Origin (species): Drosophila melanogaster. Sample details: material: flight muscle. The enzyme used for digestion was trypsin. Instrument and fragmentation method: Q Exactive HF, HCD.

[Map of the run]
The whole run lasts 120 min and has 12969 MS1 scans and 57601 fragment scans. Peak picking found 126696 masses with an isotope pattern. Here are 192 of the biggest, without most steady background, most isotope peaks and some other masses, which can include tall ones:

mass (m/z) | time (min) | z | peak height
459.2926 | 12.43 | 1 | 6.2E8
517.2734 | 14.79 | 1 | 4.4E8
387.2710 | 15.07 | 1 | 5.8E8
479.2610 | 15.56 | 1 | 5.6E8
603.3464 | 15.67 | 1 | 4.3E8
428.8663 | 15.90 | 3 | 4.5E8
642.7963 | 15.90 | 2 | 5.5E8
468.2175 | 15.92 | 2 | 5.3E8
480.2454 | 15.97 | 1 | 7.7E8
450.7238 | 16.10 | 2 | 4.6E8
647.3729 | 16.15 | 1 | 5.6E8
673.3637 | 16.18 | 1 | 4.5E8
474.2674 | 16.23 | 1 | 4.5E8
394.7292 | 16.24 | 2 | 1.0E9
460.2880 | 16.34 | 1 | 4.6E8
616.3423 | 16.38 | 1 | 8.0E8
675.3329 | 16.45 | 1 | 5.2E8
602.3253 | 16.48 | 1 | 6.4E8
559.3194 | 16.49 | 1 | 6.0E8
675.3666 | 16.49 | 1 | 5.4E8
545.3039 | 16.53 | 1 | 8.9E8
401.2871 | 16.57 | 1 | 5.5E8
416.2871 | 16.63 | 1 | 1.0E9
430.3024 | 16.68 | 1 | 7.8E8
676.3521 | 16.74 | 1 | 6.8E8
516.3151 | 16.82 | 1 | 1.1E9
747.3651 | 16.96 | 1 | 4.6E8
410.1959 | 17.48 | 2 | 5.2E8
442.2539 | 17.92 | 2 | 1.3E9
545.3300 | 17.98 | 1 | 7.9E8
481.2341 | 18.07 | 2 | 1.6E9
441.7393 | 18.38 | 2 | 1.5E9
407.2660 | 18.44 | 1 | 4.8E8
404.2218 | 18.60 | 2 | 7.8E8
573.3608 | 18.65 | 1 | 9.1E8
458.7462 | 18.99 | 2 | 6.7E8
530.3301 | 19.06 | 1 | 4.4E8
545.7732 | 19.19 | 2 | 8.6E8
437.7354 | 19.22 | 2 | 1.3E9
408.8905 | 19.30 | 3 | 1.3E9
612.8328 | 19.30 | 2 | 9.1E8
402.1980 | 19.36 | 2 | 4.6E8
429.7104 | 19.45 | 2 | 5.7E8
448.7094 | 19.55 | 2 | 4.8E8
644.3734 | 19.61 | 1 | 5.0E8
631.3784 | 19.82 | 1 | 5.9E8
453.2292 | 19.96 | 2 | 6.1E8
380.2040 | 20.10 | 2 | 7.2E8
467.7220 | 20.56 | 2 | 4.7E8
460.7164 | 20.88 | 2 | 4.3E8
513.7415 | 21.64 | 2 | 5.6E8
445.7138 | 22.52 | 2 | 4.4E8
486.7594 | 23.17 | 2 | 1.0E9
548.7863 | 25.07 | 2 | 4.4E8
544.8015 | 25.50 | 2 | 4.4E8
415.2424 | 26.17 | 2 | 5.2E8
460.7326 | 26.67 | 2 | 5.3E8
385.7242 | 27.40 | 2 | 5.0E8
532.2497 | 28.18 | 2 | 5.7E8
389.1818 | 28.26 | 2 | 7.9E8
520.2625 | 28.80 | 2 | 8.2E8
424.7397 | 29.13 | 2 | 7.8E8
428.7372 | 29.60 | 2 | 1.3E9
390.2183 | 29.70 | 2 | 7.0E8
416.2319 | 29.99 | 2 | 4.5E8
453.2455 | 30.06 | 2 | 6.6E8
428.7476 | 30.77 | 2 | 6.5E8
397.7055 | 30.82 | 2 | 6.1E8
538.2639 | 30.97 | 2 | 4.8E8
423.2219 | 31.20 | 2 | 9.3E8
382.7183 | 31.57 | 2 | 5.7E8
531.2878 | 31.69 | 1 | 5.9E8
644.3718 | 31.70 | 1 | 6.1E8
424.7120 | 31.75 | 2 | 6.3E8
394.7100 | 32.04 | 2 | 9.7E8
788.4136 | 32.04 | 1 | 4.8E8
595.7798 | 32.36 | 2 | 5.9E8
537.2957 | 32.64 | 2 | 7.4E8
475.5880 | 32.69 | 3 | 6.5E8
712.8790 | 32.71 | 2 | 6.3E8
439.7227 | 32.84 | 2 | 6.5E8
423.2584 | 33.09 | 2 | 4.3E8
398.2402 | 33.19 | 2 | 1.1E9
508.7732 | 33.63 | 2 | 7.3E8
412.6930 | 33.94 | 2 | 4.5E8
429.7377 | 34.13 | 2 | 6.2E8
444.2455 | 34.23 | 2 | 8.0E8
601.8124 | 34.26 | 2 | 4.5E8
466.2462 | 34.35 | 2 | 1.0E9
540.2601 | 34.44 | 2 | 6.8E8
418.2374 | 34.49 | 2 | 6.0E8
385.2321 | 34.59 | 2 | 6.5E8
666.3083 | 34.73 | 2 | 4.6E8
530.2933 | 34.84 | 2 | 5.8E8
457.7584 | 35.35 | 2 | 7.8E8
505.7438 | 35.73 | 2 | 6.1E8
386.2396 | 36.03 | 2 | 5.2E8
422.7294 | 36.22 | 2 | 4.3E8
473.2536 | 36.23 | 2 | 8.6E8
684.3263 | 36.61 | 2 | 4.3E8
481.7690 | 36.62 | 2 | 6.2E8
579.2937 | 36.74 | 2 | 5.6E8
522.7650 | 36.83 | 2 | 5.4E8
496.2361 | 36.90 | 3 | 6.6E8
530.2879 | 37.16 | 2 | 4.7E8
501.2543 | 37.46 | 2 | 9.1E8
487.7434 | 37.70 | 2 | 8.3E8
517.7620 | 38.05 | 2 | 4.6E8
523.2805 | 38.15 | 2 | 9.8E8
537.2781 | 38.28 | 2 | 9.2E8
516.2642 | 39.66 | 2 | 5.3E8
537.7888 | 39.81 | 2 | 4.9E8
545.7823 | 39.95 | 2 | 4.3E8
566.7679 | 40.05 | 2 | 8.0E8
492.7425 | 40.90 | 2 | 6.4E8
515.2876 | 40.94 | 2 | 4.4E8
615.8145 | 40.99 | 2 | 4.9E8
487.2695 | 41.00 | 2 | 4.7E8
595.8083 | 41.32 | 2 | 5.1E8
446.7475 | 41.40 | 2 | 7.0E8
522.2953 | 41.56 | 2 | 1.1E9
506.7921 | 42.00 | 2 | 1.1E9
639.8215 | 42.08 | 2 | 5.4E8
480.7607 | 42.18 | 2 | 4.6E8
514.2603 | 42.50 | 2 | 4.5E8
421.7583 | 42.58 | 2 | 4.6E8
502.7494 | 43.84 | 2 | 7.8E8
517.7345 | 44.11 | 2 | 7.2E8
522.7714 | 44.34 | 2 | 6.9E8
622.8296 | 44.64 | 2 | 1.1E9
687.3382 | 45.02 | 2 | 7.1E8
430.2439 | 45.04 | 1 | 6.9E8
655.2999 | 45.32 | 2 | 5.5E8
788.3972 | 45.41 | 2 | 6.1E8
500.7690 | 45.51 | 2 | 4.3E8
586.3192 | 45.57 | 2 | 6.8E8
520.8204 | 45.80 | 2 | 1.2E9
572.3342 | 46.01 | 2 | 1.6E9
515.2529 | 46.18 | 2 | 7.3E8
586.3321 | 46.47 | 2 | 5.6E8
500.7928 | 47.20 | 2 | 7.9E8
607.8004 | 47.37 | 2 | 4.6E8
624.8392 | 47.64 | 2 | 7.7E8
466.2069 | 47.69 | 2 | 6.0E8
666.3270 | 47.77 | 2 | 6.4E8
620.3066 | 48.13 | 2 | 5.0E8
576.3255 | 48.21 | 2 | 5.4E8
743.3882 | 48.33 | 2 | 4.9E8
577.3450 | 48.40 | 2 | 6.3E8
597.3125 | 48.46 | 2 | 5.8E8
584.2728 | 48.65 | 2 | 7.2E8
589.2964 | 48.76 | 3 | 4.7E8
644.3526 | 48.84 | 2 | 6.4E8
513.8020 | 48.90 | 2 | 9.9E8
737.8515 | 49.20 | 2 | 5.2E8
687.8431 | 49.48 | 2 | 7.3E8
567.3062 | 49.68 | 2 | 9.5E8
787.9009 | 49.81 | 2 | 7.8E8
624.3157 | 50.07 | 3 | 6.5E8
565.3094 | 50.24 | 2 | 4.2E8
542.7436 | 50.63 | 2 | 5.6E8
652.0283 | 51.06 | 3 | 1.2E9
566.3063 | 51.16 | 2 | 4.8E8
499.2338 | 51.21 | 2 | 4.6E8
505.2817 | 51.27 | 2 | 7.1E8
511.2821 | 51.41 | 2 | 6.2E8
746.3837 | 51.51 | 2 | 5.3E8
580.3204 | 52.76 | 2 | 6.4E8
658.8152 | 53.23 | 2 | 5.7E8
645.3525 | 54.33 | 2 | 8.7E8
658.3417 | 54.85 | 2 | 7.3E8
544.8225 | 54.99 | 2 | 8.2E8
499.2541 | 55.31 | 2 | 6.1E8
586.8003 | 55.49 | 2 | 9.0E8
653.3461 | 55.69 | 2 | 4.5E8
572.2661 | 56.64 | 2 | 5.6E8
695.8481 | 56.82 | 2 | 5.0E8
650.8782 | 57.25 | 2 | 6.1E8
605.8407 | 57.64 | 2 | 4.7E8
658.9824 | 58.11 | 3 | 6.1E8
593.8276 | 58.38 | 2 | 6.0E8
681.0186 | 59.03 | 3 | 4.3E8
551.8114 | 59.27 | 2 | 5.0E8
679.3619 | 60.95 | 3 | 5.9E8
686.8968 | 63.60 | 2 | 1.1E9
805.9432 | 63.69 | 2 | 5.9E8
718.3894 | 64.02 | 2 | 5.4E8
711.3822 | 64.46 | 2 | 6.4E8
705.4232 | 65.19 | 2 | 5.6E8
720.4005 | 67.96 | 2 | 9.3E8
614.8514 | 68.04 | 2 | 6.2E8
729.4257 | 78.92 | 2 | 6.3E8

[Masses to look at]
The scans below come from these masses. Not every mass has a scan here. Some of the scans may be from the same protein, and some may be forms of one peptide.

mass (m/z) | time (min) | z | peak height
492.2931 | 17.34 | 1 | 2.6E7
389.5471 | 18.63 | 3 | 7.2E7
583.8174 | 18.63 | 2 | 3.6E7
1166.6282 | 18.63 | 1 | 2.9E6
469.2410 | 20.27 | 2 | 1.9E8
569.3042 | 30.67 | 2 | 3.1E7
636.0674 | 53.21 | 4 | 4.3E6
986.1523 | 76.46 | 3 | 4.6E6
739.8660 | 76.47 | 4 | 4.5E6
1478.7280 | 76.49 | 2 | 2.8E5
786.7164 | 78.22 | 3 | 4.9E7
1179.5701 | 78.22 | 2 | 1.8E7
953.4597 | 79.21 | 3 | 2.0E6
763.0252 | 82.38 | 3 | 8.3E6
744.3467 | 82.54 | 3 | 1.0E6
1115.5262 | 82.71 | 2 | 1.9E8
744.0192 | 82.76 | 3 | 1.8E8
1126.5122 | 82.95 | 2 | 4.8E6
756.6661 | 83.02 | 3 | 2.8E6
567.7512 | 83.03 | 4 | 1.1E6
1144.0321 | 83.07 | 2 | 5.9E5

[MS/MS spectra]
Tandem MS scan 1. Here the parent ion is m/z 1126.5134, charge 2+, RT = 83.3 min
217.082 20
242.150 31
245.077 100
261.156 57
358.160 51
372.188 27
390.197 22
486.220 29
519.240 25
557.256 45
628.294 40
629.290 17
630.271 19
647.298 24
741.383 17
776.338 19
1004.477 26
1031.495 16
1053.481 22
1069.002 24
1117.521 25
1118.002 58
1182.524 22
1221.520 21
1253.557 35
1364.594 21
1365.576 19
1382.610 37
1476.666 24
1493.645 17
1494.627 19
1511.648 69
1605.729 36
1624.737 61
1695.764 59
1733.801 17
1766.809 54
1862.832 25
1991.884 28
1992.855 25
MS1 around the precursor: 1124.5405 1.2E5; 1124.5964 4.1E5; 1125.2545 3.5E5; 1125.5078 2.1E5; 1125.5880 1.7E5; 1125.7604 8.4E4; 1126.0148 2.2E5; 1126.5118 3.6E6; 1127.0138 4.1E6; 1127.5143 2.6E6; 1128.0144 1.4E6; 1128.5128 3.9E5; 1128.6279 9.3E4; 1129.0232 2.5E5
Proposed sequence: no peptide assigned

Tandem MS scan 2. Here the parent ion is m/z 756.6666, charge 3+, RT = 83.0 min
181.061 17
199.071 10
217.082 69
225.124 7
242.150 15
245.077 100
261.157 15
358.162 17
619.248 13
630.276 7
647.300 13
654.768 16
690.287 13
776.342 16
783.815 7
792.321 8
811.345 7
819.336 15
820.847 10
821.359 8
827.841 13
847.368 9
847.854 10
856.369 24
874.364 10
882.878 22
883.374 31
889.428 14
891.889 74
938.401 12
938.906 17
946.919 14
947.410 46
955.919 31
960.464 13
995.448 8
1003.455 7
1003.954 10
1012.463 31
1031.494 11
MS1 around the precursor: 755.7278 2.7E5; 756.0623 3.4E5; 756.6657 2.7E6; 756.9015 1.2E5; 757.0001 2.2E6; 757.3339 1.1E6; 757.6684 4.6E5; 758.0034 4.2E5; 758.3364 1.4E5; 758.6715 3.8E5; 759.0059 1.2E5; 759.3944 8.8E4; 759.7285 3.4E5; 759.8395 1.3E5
Proposed sequence: DELQAALEEAEAALEQEENK, carrying a calcium ion in place of two protons (+37.947 Da) at an undetermined site
Probability correct: 90%
From: Myosin heavy chain, muscle (Mhc, P05661)
Fragment matches: 261.157 = y2, 647.300 = y5, 776.342 = y6, 889.428 = y7, 960.464 = y8, 1031.494 = y9, 820.847 = y14^2, 856.369 = y15^2, 891.889 = y16^2, 955.919 = y17^2, 1012.463 = y18^2, 245.077 = b2, 358.162 = b3, 630.276 = y5-NH3, 847.368 = y15-H2O^2, 847.854 = y15-NH3^2, 882.878 = y16-H2O^2, 883.374 = y16-NH3^2, 946.919 = y17-H2O^2, 947.410 = y17-NH3^2, 1003.455 = y18-H2O^2, 1003.954 = y18-NH3^2, 217.082 = a2, 242.150 = int LQ

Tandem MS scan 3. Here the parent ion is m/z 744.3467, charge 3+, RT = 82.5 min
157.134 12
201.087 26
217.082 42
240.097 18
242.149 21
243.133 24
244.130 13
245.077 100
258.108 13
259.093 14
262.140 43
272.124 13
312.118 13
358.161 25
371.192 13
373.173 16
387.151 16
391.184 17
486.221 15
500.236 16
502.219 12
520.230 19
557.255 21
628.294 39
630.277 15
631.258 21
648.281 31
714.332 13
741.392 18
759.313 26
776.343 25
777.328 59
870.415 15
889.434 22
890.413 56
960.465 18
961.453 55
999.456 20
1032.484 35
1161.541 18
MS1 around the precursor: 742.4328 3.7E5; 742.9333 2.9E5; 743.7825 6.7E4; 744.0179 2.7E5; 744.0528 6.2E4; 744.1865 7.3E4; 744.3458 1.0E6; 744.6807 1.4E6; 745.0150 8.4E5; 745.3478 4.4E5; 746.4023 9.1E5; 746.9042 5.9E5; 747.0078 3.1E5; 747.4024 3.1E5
Proposed sequence: DELQAALEEAEAALEQEEN[Deamidated]K
Probability correct: 99%
From: Myosin heavy chain, muscle (Mhc, P05661)
Fragment matches: 262.140 = y2, 391.184 = y3, 520.230 = y4, 648.281 = y5, 777.328 = y6, 890.413 = y7, 961.453 = y8, 1032.484 = y9, 1161.541 = y10, 245.077 = b2, 358.161 = b3, 486.221 = b4, 557.255 = b5, 628.294 = b6, 741.392 = b7, 870.415 = b8, 999.456 = b9, 244.130 = y2-H2O, 373.173 = y3-H2O, 502.219 = y4-H2O, 630.277 = y5-H2O, 631.258 = y5-NH3, 759.313 = y6-H2O, 217.082 = a2, 201.087 = int EA, 240.097 = int EQ-H2O, 242.149 = int LQ, 243.133 = int EL, 258.108 = int EQ, 259.093 = int EE, 272.124 = int AEA, 371.192 = int ELQ, 387.151 = int EQE, 500.236 = int LEQE

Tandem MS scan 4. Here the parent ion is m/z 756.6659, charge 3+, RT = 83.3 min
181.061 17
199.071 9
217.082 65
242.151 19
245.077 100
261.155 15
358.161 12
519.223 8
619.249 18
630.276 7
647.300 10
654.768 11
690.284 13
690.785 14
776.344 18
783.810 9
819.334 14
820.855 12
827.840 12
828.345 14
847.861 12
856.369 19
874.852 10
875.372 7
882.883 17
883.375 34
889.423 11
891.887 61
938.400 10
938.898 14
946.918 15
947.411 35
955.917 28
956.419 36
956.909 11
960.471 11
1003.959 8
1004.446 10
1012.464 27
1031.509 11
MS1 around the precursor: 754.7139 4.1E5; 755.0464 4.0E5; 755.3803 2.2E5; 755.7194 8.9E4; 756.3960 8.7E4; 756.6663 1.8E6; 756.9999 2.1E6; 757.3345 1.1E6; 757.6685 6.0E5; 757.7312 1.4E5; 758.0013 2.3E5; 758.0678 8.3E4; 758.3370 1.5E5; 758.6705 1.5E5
The same precursor as scan 2 and at about the same time. A modification may sit on another residue here, which would move the fragments between the two sites. The peaks in common include scan 2's y7, y8, y9, y14^2, y15^2, y16^2, y17^2 and y18^2.
Proposed sequence: DELQAALEEAEAALEQEENK and a calcium ion in place of two protons (+37.947 Da), position not fixed by the fragments
Probability correct: 90%
From: Myosin heavy chain, muscle (Mhc, P05661)
Fragment matches: 261.155 = y2, 647.300 = y5, 776.344 = y6, 889.423 = y7, 960.471 = y8, 1031.509 = y9, 820.855 = y14^2, 856.369 = y15^2, 891.887 = y16^2, 955.917 = y17^2, 1012.464 = y18^2, 245.077 = b2, 358.161 = b3, 630.276 = y5-NH3, 690.785 = y12-H2O^2, 847.861 = y15-NH3^2, 882.883 = y16-H2O^2, 883.375 = y16-NH3^2, 946.918 = y17-H2O^2, 947.411 = y17-NH3^2, 1003.959 = y18-NH3^2, 217.082 = a2, 242.151 = int LQ, 956.419 = y17^2+i

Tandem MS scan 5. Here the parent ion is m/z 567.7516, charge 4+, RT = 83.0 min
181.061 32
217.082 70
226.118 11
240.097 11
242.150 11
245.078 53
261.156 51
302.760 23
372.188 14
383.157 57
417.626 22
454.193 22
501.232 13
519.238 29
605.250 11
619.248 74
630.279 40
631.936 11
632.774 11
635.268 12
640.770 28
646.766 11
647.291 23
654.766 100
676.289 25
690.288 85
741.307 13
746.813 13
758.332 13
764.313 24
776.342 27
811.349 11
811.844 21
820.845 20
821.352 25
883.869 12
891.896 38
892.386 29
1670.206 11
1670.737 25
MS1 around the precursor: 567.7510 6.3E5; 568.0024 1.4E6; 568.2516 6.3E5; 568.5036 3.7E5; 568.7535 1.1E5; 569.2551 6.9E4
Proposed sequence: DELQAALEEAEAALEQEENK with a calcium ion in place of two protons (+37.947 Da) (unlocalised)
Probability correct: 40%
From: Myosin heavy chain, muscle (Mhc, P05661), if the peptide is right
Fragment matches: 261.156 = y2, 519.238 = y4, 647.291 = y5, 776.342 = y6, 635.268 = y11^2, 764.313 = y13^2, 820.845 = y14^2, 891.896 = y16^2, 245.078 = b2, 372.188 = y3-H2O, 501.232 = y4-H2O, 630.279 = y5-NH3, 758.332 = y6-H2O, 811.844 = y14-H2O^2, 217.082 = a2, 821.352 = y14^2+i

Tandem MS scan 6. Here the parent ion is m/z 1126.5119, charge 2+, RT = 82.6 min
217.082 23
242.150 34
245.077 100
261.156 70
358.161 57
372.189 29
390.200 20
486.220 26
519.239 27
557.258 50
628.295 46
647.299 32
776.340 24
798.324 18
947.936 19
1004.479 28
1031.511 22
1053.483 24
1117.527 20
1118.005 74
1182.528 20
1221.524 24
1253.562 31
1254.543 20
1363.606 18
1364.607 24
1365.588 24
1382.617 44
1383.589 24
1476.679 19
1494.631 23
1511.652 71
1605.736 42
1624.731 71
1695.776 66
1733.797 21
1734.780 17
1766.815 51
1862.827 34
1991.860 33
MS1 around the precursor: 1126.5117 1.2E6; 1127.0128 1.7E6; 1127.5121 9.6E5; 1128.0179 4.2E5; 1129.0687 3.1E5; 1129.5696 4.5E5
Proposed sequence: unknown

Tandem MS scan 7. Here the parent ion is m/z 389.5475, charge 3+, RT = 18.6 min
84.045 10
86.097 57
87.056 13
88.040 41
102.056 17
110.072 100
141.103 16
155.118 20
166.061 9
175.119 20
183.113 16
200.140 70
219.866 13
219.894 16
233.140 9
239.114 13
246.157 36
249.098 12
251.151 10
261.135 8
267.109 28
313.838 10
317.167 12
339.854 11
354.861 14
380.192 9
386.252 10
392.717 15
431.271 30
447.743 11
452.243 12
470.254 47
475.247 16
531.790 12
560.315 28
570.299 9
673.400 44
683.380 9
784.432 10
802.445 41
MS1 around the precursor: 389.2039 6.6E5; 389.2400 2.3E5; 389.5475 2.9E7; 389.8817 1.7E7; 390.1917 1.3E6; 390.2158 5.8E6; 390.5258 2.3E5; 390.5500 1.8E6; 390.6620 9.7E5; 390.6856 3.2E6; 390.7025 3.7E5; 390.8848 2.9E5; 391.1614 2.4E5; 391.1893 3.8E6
Proposed sequence: NIHEIEK[Carbamidomethyl]AR
Probability correct: 90%
From: Myosin heavy chain, muscle (Mhc, P05661)
Fragment matches: 175.119 = y1, 246.157 = y2, 431.271 = y3, 560.315 = y4, 673.400 = y5, 802.445 = y6, 470.254 = y7^2, 313.838 = y7^3, 784.432 = y6-H2O, 392.717 = y6-H2O^2, 87.056 = a1, 200.140 = a2, 239.114 = int HE-CO, 249.098 = int HE-H2O, 251.151 = int IH, 267.109 = int HE, 380.192 = int IHE, 84.045 = imm E-H2O, 86.097 = imm L/I, 102.056 = imm E, 110.072 = imm H

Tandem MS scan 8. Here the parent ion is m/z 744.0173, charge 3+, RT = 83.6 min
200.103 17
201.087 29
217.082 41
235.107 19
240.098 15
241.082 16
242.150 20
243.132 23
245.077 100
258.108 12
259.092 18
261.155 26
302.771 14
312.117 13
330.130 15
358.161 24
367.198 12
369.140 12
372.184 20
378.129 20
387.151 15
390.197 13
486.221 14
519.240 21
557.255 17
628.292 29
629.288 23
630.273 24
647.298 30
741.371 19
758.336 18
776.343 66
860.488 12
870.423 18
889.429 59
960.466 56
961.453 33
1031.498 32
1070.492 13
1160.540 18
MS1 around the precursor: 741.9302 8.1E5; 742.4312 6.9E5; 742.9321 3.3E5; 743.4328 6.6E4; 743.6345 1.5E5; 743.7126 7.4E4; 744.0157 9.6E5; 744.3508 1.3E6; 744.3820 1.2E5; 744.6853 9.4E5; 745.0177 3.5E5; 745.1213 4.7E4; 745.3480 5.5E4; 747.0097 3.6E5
Against scan 3, the neutral mass is about 0.99 Da lighter. The peaks in common include scan 3's b2, b3, b4, b5, b6 and b8. Shifted by that mass: scan 3's y2 to 261.155, y3 to 390.197, y4 to 519.240, y5 to 647.298, y6 to 776.343.
Proposed sequence: DELQAALEEAEAALEQEENK
Probability correct: 99%
From: Myosin heavy chain, muscle (Mhc, P05661)
Fragment matches: 261.155 = y2, 390.197 = y3, 519.240 = y4, 647.298 = y5, 776.343 = y6, 889.429 = y7, 960.466 = y8, 1031.498 = y9, 1160.540 = y10, 245.077 = b2, 358.161 = b3, 486.221 = b4, 557.255 = b5, 628.292 = b6, 741.371 = b7, 870.423 = b8, 1070.492 = b10, 372.184 = y3-H2O, 629.288 = y5-H2O, 630.273 = y5-NH3, 758.336 = y6-H2O, 217.082 = a2, 200.103 = int QA, 201.087 = int EA, 240.098 = int EQ-H2O, 241.082 = int EE-H2O, 242.150 = int LQ, 243.132 = int EL, 258.108 = int EQ, 259.092 = int EE, 312.117 = int EEA-H2O, 330.130 = int EEA, 369.140 = int EQE-H2O, 387.151 = int EQE

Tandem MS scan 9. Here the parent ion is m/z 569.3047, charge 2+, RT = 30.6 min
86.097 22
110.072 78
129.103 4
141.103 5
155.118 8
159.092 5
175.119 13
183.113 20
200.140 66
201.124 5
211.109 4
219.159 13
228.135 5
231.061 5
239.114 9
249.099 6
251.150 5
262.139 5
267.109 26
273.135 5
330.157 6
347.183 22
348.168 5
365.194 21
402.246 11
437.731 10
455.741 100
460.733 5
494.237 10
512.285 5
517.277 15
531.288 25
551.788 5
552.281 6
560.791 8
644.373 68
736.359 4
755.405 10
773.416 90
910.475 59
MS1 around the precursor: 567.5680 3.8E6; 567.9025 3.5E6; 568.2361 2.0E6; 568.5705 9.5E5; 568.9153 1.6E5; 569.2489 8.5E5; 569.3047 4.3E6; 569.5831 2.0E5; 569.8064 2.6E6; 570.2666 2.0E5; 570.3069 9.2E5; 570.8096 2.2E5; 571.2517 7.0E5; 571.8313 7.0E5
Against scan 7, this peptide measures about 29.03 Da lighter. Recurring here: that scan's y1. Moved by the same mass, divided by the ion's charge: that scan's y3 to 402.246, y4 to 531.288, y5 to 644.373, y6 to 773.416, y7^2 to 455.741.
Proposed sequence: NIHEIEK[Formyl]AR
Probability correct: 90%
From: Myosin heavy chain, muscle (Mhc, P05661)
Fragment matches: 175.119 = y1, 402.246 = y3, 531.288 = y4, 644.373 = y5, 773.416 = y6, 910.475 = y7, 455.741 = y7^2, 512.285 = y8^2, 228.135 = b2, 365.194 = b3, 494.237 = b4, 736.359 = b6, 755.405 = y6-H2O, 211.109 = b2-NH3, 347.183 = b3-H2O, 348.168 = b3-NH3, 200.140 = a2, 560.791 = precursor-NH3^2, 239.114 = int HE-CO, 249.099 = int HE-H2O, 251.150 = int IH, 267.109 = int HE, 86.097 = imm L/I, 110.072 = imm H

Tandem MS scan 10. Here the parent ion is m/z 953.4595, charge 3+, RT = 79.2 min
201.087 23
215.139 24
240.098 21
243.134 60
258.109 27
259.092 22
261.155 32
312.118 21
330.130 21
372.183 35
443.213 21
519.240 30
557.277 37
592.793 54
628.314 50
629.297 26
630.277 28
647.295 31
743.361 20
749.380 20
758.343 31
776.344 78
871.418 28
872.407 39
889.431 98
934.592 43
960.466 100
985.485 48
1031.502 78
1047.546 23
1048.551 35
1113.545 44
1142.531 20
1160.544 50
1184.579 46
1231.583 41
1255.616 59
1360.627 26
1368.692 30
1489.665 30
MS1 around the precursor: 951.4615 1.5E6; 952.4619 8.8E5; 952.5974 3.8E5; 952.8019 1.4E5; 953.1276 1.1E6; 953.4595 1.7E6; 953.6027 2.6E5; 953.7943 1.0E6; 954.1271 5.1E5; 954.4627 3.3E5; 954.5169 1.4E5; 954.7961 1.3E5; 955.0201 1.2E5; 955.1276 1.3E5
Relative to scan 8, the neutral mass is about 628.33 Da heavier. Shared peaks include that scan's y2, y4, y5, y6, y7, y8, y9 and y10.
Proposed sequence: LEAEK[Carboxymethyl]DELQAALEEAEAALEQEENK
Probability correct: 65%
From: Myosin heavy chain, muscle (Mhc, P05661), if the peptide is right
Fragment matches: 261.155 = y2, 519.240 = y4, 647.295 = y5, 776.344 = y6, 889.431 = y7, 960.466 = y8, 1031.502 = y9, 1160.544 = y10, 1231.583 = y11, 1360.627 = y12, 1489.665 = y13, 243.134 = b2, 443.213 = b4, 372.183 = y3-H2O, 629.297 = y5-H2O, 630.277 = y5-NH3, 871.418 = y7-H2O, 872.407 = y7-NH3, 1142.531 = y10-H2O, 215.139 = a2, 201.087 = int EA, 240.098 = int EQ-H2O, 258.109 = int EQ, 259.092 = int EE, 312.118 = int EAE-H2O, 330.130 = int EAE

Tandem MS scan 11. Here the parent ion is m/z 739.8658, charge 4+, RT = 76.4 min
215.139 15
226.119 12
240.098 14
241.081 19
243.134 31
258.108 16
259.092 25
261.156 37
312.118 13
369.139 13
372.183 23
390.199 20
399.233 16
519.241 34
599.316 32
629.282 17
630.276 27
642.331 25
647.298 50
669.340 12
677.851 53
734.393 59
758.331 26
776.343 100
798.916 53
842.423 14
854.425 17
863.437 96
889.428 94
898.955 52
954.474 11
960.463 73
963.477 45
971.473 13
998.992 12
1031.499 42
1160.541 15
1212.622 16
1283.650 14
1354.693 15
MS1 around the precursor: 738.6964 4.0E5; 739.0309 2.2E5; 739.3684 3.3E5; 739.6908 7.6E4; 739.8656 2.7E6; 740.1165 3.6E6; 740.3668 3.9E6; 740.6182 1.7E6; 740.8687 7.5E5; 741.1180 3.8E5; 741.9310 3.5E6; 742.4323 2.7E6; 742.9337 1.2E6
Relative to scan 8, this peptide measures about 726.40 Da heavier. Recurring here: that scan's y3, y4, y5, y6, y7, y8, y9 and y10. Moved by the same mass: scan 8's b2 to 971.473 (b8 here), b4 to 1212.622 (b10 here), b5 to 1283.650 (b11 here), b6 to 1354.693 (b12 here).
Proposed sequence: RLEAEKDELQAALEEAEAALEQEENK
Probability correct: 99%
From: Myosin heavy chain, muscle (Mhc, P05661)
Fragment matches: 261.156 = y2, 390.199 = y3, 519.241 = y4, 647.298 = y5, 776.343 = y6, 889.428 = y7, 960.463 = y8, 1031.499 = y9, 1160.541 = y10, 399.233 = b3, 599.316 = b5, 971.473 = b8, 1212.622 = b10, 1283.650 = b11, 642.331 = b11^2, 1354.693 = b12, 677.851 = b12^2, 734.393 = b13^2, 798.916 = b14^2, 863.437 = b15^2, 898.955 = b16^2, 963.477 = b17^2, 998.992 = b18^2, 629.282 = y5-H2O, 630.276 = y5-NH3, 758.331 = y6-H2O, 669.340 = b12-NH3^2, 854.425 = b15-H2O^2, 954.474 = b17-H2O^2, 215.139 = int LE-CO, 240.098 = int EQ-H2O, 241.081 = int EE-H2O, 243.134 = int LE, 258.108 = int EQ, 259.092 = int EE

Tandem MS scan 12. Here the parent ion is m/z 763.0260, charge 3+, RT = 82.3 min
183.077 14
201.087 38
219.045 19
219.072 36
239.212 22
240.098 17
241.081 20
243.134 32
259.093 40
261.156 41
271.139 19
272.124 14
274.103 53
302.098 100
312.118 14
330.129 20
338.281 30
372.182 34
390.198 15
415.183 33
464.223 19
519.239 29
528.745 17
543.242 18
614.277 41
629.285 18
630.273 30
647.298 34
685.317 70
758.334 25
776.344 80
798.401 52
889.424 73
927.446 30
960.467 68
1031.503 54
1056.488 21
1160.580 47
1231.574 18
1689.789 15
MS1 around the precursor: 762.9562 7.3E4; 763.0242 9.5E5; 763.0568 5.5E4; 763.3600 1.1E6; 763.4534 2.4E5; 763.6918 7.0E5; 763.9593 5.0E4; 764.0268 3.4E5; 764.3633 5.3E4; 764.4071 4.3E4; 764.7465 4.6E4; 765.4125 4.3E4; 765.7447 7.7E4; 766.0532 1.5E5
Proposed sequence: DE[Carbamidomethyl]LQAALEEAEAALEQEENK
Probability correct: 45%
Close rivals: [Carbamidomethyl]-DELQAALEEAEAALEQEENK (confidence 15%); D[Carbamidomethyl]ELQAALEEAEAALEQEENK (confidence 10%)
From: Myosin heavy chain, muscle (Mhc, P05661), if the peptide is right
Fragment matches (top candidate): 261.156 = y2, 390.198 = y3, 519.239 = y4, 647.298 = y5, 776.344 = y6, 889.424 = y7, 960.467 = y8, 1031.503 = y9, 1231.574 = y11, 302.098 = b2, 415.183 = b3, 543.242 = b4, 614.277 = b5, 685.317 = b6, 798.401 = b7, 927.446 = b8, 1056.488 = b9, 372.182 = y3-H2O, 629.285 = y5-H2O, 630.273 = y5-NH3, 758.334 = y6-H2O, 274.103 = a2, 183.077 = int EA-H2O, 201.087 = int EA, 241.081 = int EE-H2O, 243.134 = int LE, 259.093 = int EE, 271.139 = int QAA, 272.124 = int AEA, 312.118 = int EEA-H2O, 330.129 = int EEA

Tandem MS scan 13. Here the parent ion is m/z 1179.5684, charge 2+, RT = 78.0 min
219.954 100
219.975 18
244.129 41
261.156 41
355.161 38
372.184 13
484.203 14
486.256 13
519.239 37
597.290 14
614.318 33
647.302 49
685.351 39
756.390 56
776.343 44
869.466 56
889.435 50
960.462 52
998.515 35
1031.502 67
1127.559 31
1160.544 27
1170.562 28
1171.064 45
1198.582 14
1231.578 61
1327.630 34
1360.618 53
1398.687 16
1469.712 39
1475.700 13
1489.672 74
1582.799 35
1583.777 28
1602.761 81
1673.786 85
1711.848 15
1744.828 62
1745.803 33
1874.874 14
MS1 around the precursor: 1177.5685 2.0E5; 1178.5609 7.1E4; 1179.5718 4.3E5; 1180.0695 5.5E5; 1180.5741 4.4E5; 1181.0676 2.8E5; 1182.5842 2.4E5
Compared with scan 8, this peptide measures about 128.09 Da heavier. The peaks in common include that scan's y2, y4, y5, y6, y7, y8, y9 and y10. Shifted by that mass: that scan's b3 to 486.256 (b4 here), b4 to 614.318 (b5 here), b5 to 685.351 (b6 here), b6 to 756.390 (b7 here), b7 to 869.466 (b8 here).
Proposed sequence: KDELQAALEEAEAALEQEENK
Probability correct: 99%
From: Myosin heavy chain, muscle (Mhc, P05661)
Fragment matches: 261.156 = y2, 519.239 = y4, 647.302 = y5, 776.343 = y6, 889.435 = y7, 960.462 = y8, 1031.502 = y9, 1160.544 = y10, 1231.578 = y11, 1360.618 = y12, 1489.672 = y13, 1602.761 = y14, 1673.786 = y15, 1744.828 = y16, 244.129 = b2, 486.256 = b4, 614.318 = b5, 685.351 = b6, 756.390 = b7, 869.466 = b8, 998.515 = b9, 1127.559 = b10, 1198.582 = b11, 1327.630 = b12, 1398.687 = b13, 1469.712 = b14, 1582.799 = b15, 1711.848 = b16, 372.184 = y3-H2O, 355.161 = b3-H2O, 597.290 = b5-NH3, 1170.562 = precursor-H2O^2, 1171.064 = precursor-NH3^2

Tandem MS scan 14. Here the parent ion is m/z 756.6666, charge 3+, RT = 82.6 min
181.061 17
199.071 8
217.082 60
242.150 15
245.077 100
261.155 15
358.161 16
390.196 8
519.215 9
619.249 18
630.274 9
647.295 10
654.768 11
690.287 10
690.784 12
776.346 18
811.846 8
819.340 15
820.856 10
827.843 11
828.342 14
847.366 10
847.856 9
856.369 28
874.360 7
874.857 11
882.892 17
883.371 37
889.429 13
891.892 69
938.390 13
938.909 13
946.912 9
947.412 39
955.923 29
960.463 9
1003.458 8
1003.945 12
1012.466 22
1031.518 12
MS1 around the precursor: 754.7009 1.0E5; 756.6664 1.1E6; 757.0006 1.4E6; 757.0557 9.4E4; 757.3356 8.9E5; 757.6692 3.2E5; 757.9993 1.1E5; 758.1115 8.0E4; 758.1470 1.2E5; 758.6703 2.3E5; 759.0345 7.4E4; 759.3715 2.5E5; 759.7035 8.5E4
The same precursor as scan 2 and at about the same time. A modification may sit on another residue here, which would move the fragments between the two sites. Recurring here: that scan's y6, y7, y8, y14^2, y15^2, y16^2, y17^2 and y18^2.
Proposed sequence: DELQAALEEAEAALEQEENK and a calcium ion in place of two protons (+37.947 Da), position not fixed by the fragments
Probability correct: 90%
From: Myosin heavy chain, muscle (Mhc, P05661)
Fragment matches: 261.155 = y2, 390.196 = y3, 647.295 = y5, 776.346 = y6, 889.429 = y7, 960.463 = y8, 1031.518 = y9, 820.856 = y14^2, 856.369 = y15^2, 891.892 = y16^2, 955.923 = y17^2, 1012.466 = y18^2, 245.077 = b2, 358.161 = b3, 630.274 = y5-NH3, 690.784 = y12-H2O^2, 811.846 = y14-H2O^2, 847.366 = y15-H2O^2, 847.856 = y15-NH3^2, 882.892 = y16-H2O^2, 883.371 = y16-NH3^2, 946.912 = y17-H2O^2, 947.412 = y17-NH3^2, 1003.458 = y18-H2O^2, 1003.945 = y18-NH3^2, 217.082 = a2, 242.150 = int LQ

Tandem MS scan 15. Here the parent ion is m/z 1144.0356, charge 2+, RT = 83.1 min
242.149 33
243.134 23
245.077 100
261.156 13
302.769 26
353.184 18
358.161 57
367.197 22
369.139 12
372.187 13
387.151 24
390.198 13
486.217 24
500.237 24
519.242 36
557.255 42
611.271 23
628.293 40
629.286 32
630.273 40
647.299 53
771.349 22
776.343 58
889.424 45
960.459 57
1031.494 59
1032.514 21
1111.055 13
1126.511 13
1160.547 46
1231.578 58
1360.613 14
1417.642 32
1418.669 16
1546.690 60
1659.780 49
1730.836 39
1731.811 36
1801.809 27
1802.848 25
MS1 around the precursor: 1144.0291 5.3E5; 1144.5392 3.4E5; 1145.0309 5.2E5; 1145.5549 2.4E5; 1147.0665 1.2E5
Relative to scan 8, this peptide measures about 57.03 Da heavier. Recurring here: that scan's y3, y4, y5, y6, y7, y8, y9 and y10.
Proposed sequence: DELQAALEE[Carbamidomethyl]AEAALEQEENK
Probability correct: 50%
Close rivals: DELQAALE[Carbamidomethyl]EAEAALEQEENK (confidence 25%)
From: Myosin heavy chain, muscle (Mhc, P05661), if the peptide is right
Fragment matches (top candidate): 261.156 = y2, 390.198 = y3, 519.242 = y4, 647.299 = y5, 776.343 = y6, 889.424 = y7, 960.459 = y8, 1031.494 = y9, 1160.547 = y10, 1231.578 = y11, 1417.642 = y12, 1546.690 = y13, 1659.780 = y14, 245.077 = b2, 358.161 = b3, 486.217 = b4, 557.255 = b5, 628.293 = b6, 372.187 = y3-H2O, 629.286 = y5-H2O, 630.273 = y5-NH3, 611.271 = b6-NH3, 242.149 = int LQ, 243.134 = int EL, 369.139 = int EE[Carbamidomethyl]A-H2O, 387.151 = int EE[Carbamidomethyl]A, 500.237 = int ALEE[Carbamidomethyl]

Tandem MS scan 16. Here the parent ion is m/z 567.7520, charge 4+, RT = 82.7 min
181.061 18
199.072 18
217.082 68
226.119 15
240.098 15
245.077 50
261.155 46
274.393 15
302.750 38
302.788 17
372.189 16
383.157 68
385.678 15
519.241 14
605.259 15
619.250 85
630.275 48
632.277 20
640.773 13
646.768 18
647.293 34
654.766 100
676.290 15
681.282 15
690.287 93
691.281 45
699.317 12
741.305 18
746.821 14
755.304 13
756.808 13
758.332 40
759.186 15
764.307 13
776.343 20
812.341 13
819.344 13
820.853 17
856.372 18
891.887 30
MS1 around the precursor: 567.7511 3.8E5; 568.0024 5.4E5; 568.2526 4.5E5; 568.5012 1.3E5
Proposed sequence: DELQAALEEAEAALEQEENK and a calcium ion in place of two protons (+37.947 Da), position not fixed by the fragments
Probability correct: 40%
From: Myosin heavy chain, muscle (Mhc, P05661), if the peptide is right
Fragment matches: 261.155 = y2, 519.241 = y4, 647.293 = y5, 776.343 = y6, 764.307 = y13^2, 820.853 = y14^2, 856.372 = y15^2, 891.887 = y16^2, 245.077 = b2, 372.189 = y3-H2O, 630.275 = y5-NH3, 758.332 = y6-H2O, 755.304 = y13-H2O^2, 812.341 = y14-NH3^2, 217.082 = a2

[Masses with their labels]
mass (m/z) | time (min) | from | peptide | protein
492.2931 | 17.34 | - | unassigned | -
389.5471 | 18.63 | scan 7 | NIHEIEK[Carbamidomethyl]AR | Mhc
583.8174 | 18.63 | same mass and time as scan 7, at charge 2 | NIHEIEK[Carbamidomethyl]AR | Mhc
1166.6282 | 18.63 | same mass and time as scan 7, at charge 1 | NIHEIEK[Carbamidomethyl]AR | Mhc
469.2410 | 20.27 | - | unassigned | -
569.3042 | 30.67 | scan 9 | NIHEIEK[Formyl]AR | Mhc
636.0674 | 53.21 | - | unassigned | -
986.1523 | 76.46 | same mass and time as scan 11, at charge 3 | RLEAEKDELQAALEEAEAALEQEENK | Mhc
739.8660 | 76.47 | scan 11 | RLEAEKDELQAALEEAEAALEQEENK | Mhc
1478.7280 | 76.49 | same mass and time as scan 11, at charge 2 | RLEAEKDELQAALEEAEAALEQEENK | Mhc
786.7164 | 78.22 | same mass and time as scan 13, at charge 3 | KDELQAALEEAEAALEQEENK | Mhc
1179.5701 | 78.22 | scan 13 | KDELQAALEEAEAALEQEENK | Mhc
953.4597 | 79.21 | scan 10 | LEAEK[Carboxymethyl]DELQAALEEAEAALEQEENK (uncertain) | Mhc, if the peptide is right
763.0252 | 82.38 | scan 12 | DE[Carbamidomethyl]LQAALEEAEAALEQEENK (only a guess) | Mhc, if the peptide is right
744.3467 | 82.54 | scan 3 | DELQAALEEAEAALEQEEN[Deamidated]K | Mhc
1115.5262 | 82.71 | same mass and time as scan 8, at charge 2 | DELQAALEEAEAALEQEENK | Mhc
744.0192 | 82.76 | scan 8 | DELQAALEEAEAALEQEENK | Mhc
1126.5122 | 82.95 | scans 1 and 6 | unassigned | -
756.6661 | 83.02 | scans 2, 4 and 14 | DELQAALEEAEAALEQEENK with a calcium ion in place of two protons (+37.947 Da) (unlocalised) | Mhc
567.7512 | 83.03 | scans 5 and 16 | DELQAALEEAEAALEQEENK and a calcium ion in place of two protons (+37.947 Da), position not fixed by the fragments (only a guess) | Mhc, if the peptide is right
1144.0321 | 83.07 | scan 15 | DELQAALEE[Carbamidomethyl]AEAALEQEENK (uncertain) | Mhc, if the peptide is right

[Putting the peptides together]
- Scans 2, 3, 4, 7, 8, 9, 11, 13 and 14: 4 peptides of Myosin heavy chain, muscle (Mhc, P05661). These scans cover residues 1521-1529 and 1531-1556 of its 1962 residues. Scans 5, 10, 12, 15 and 16 may belong here too.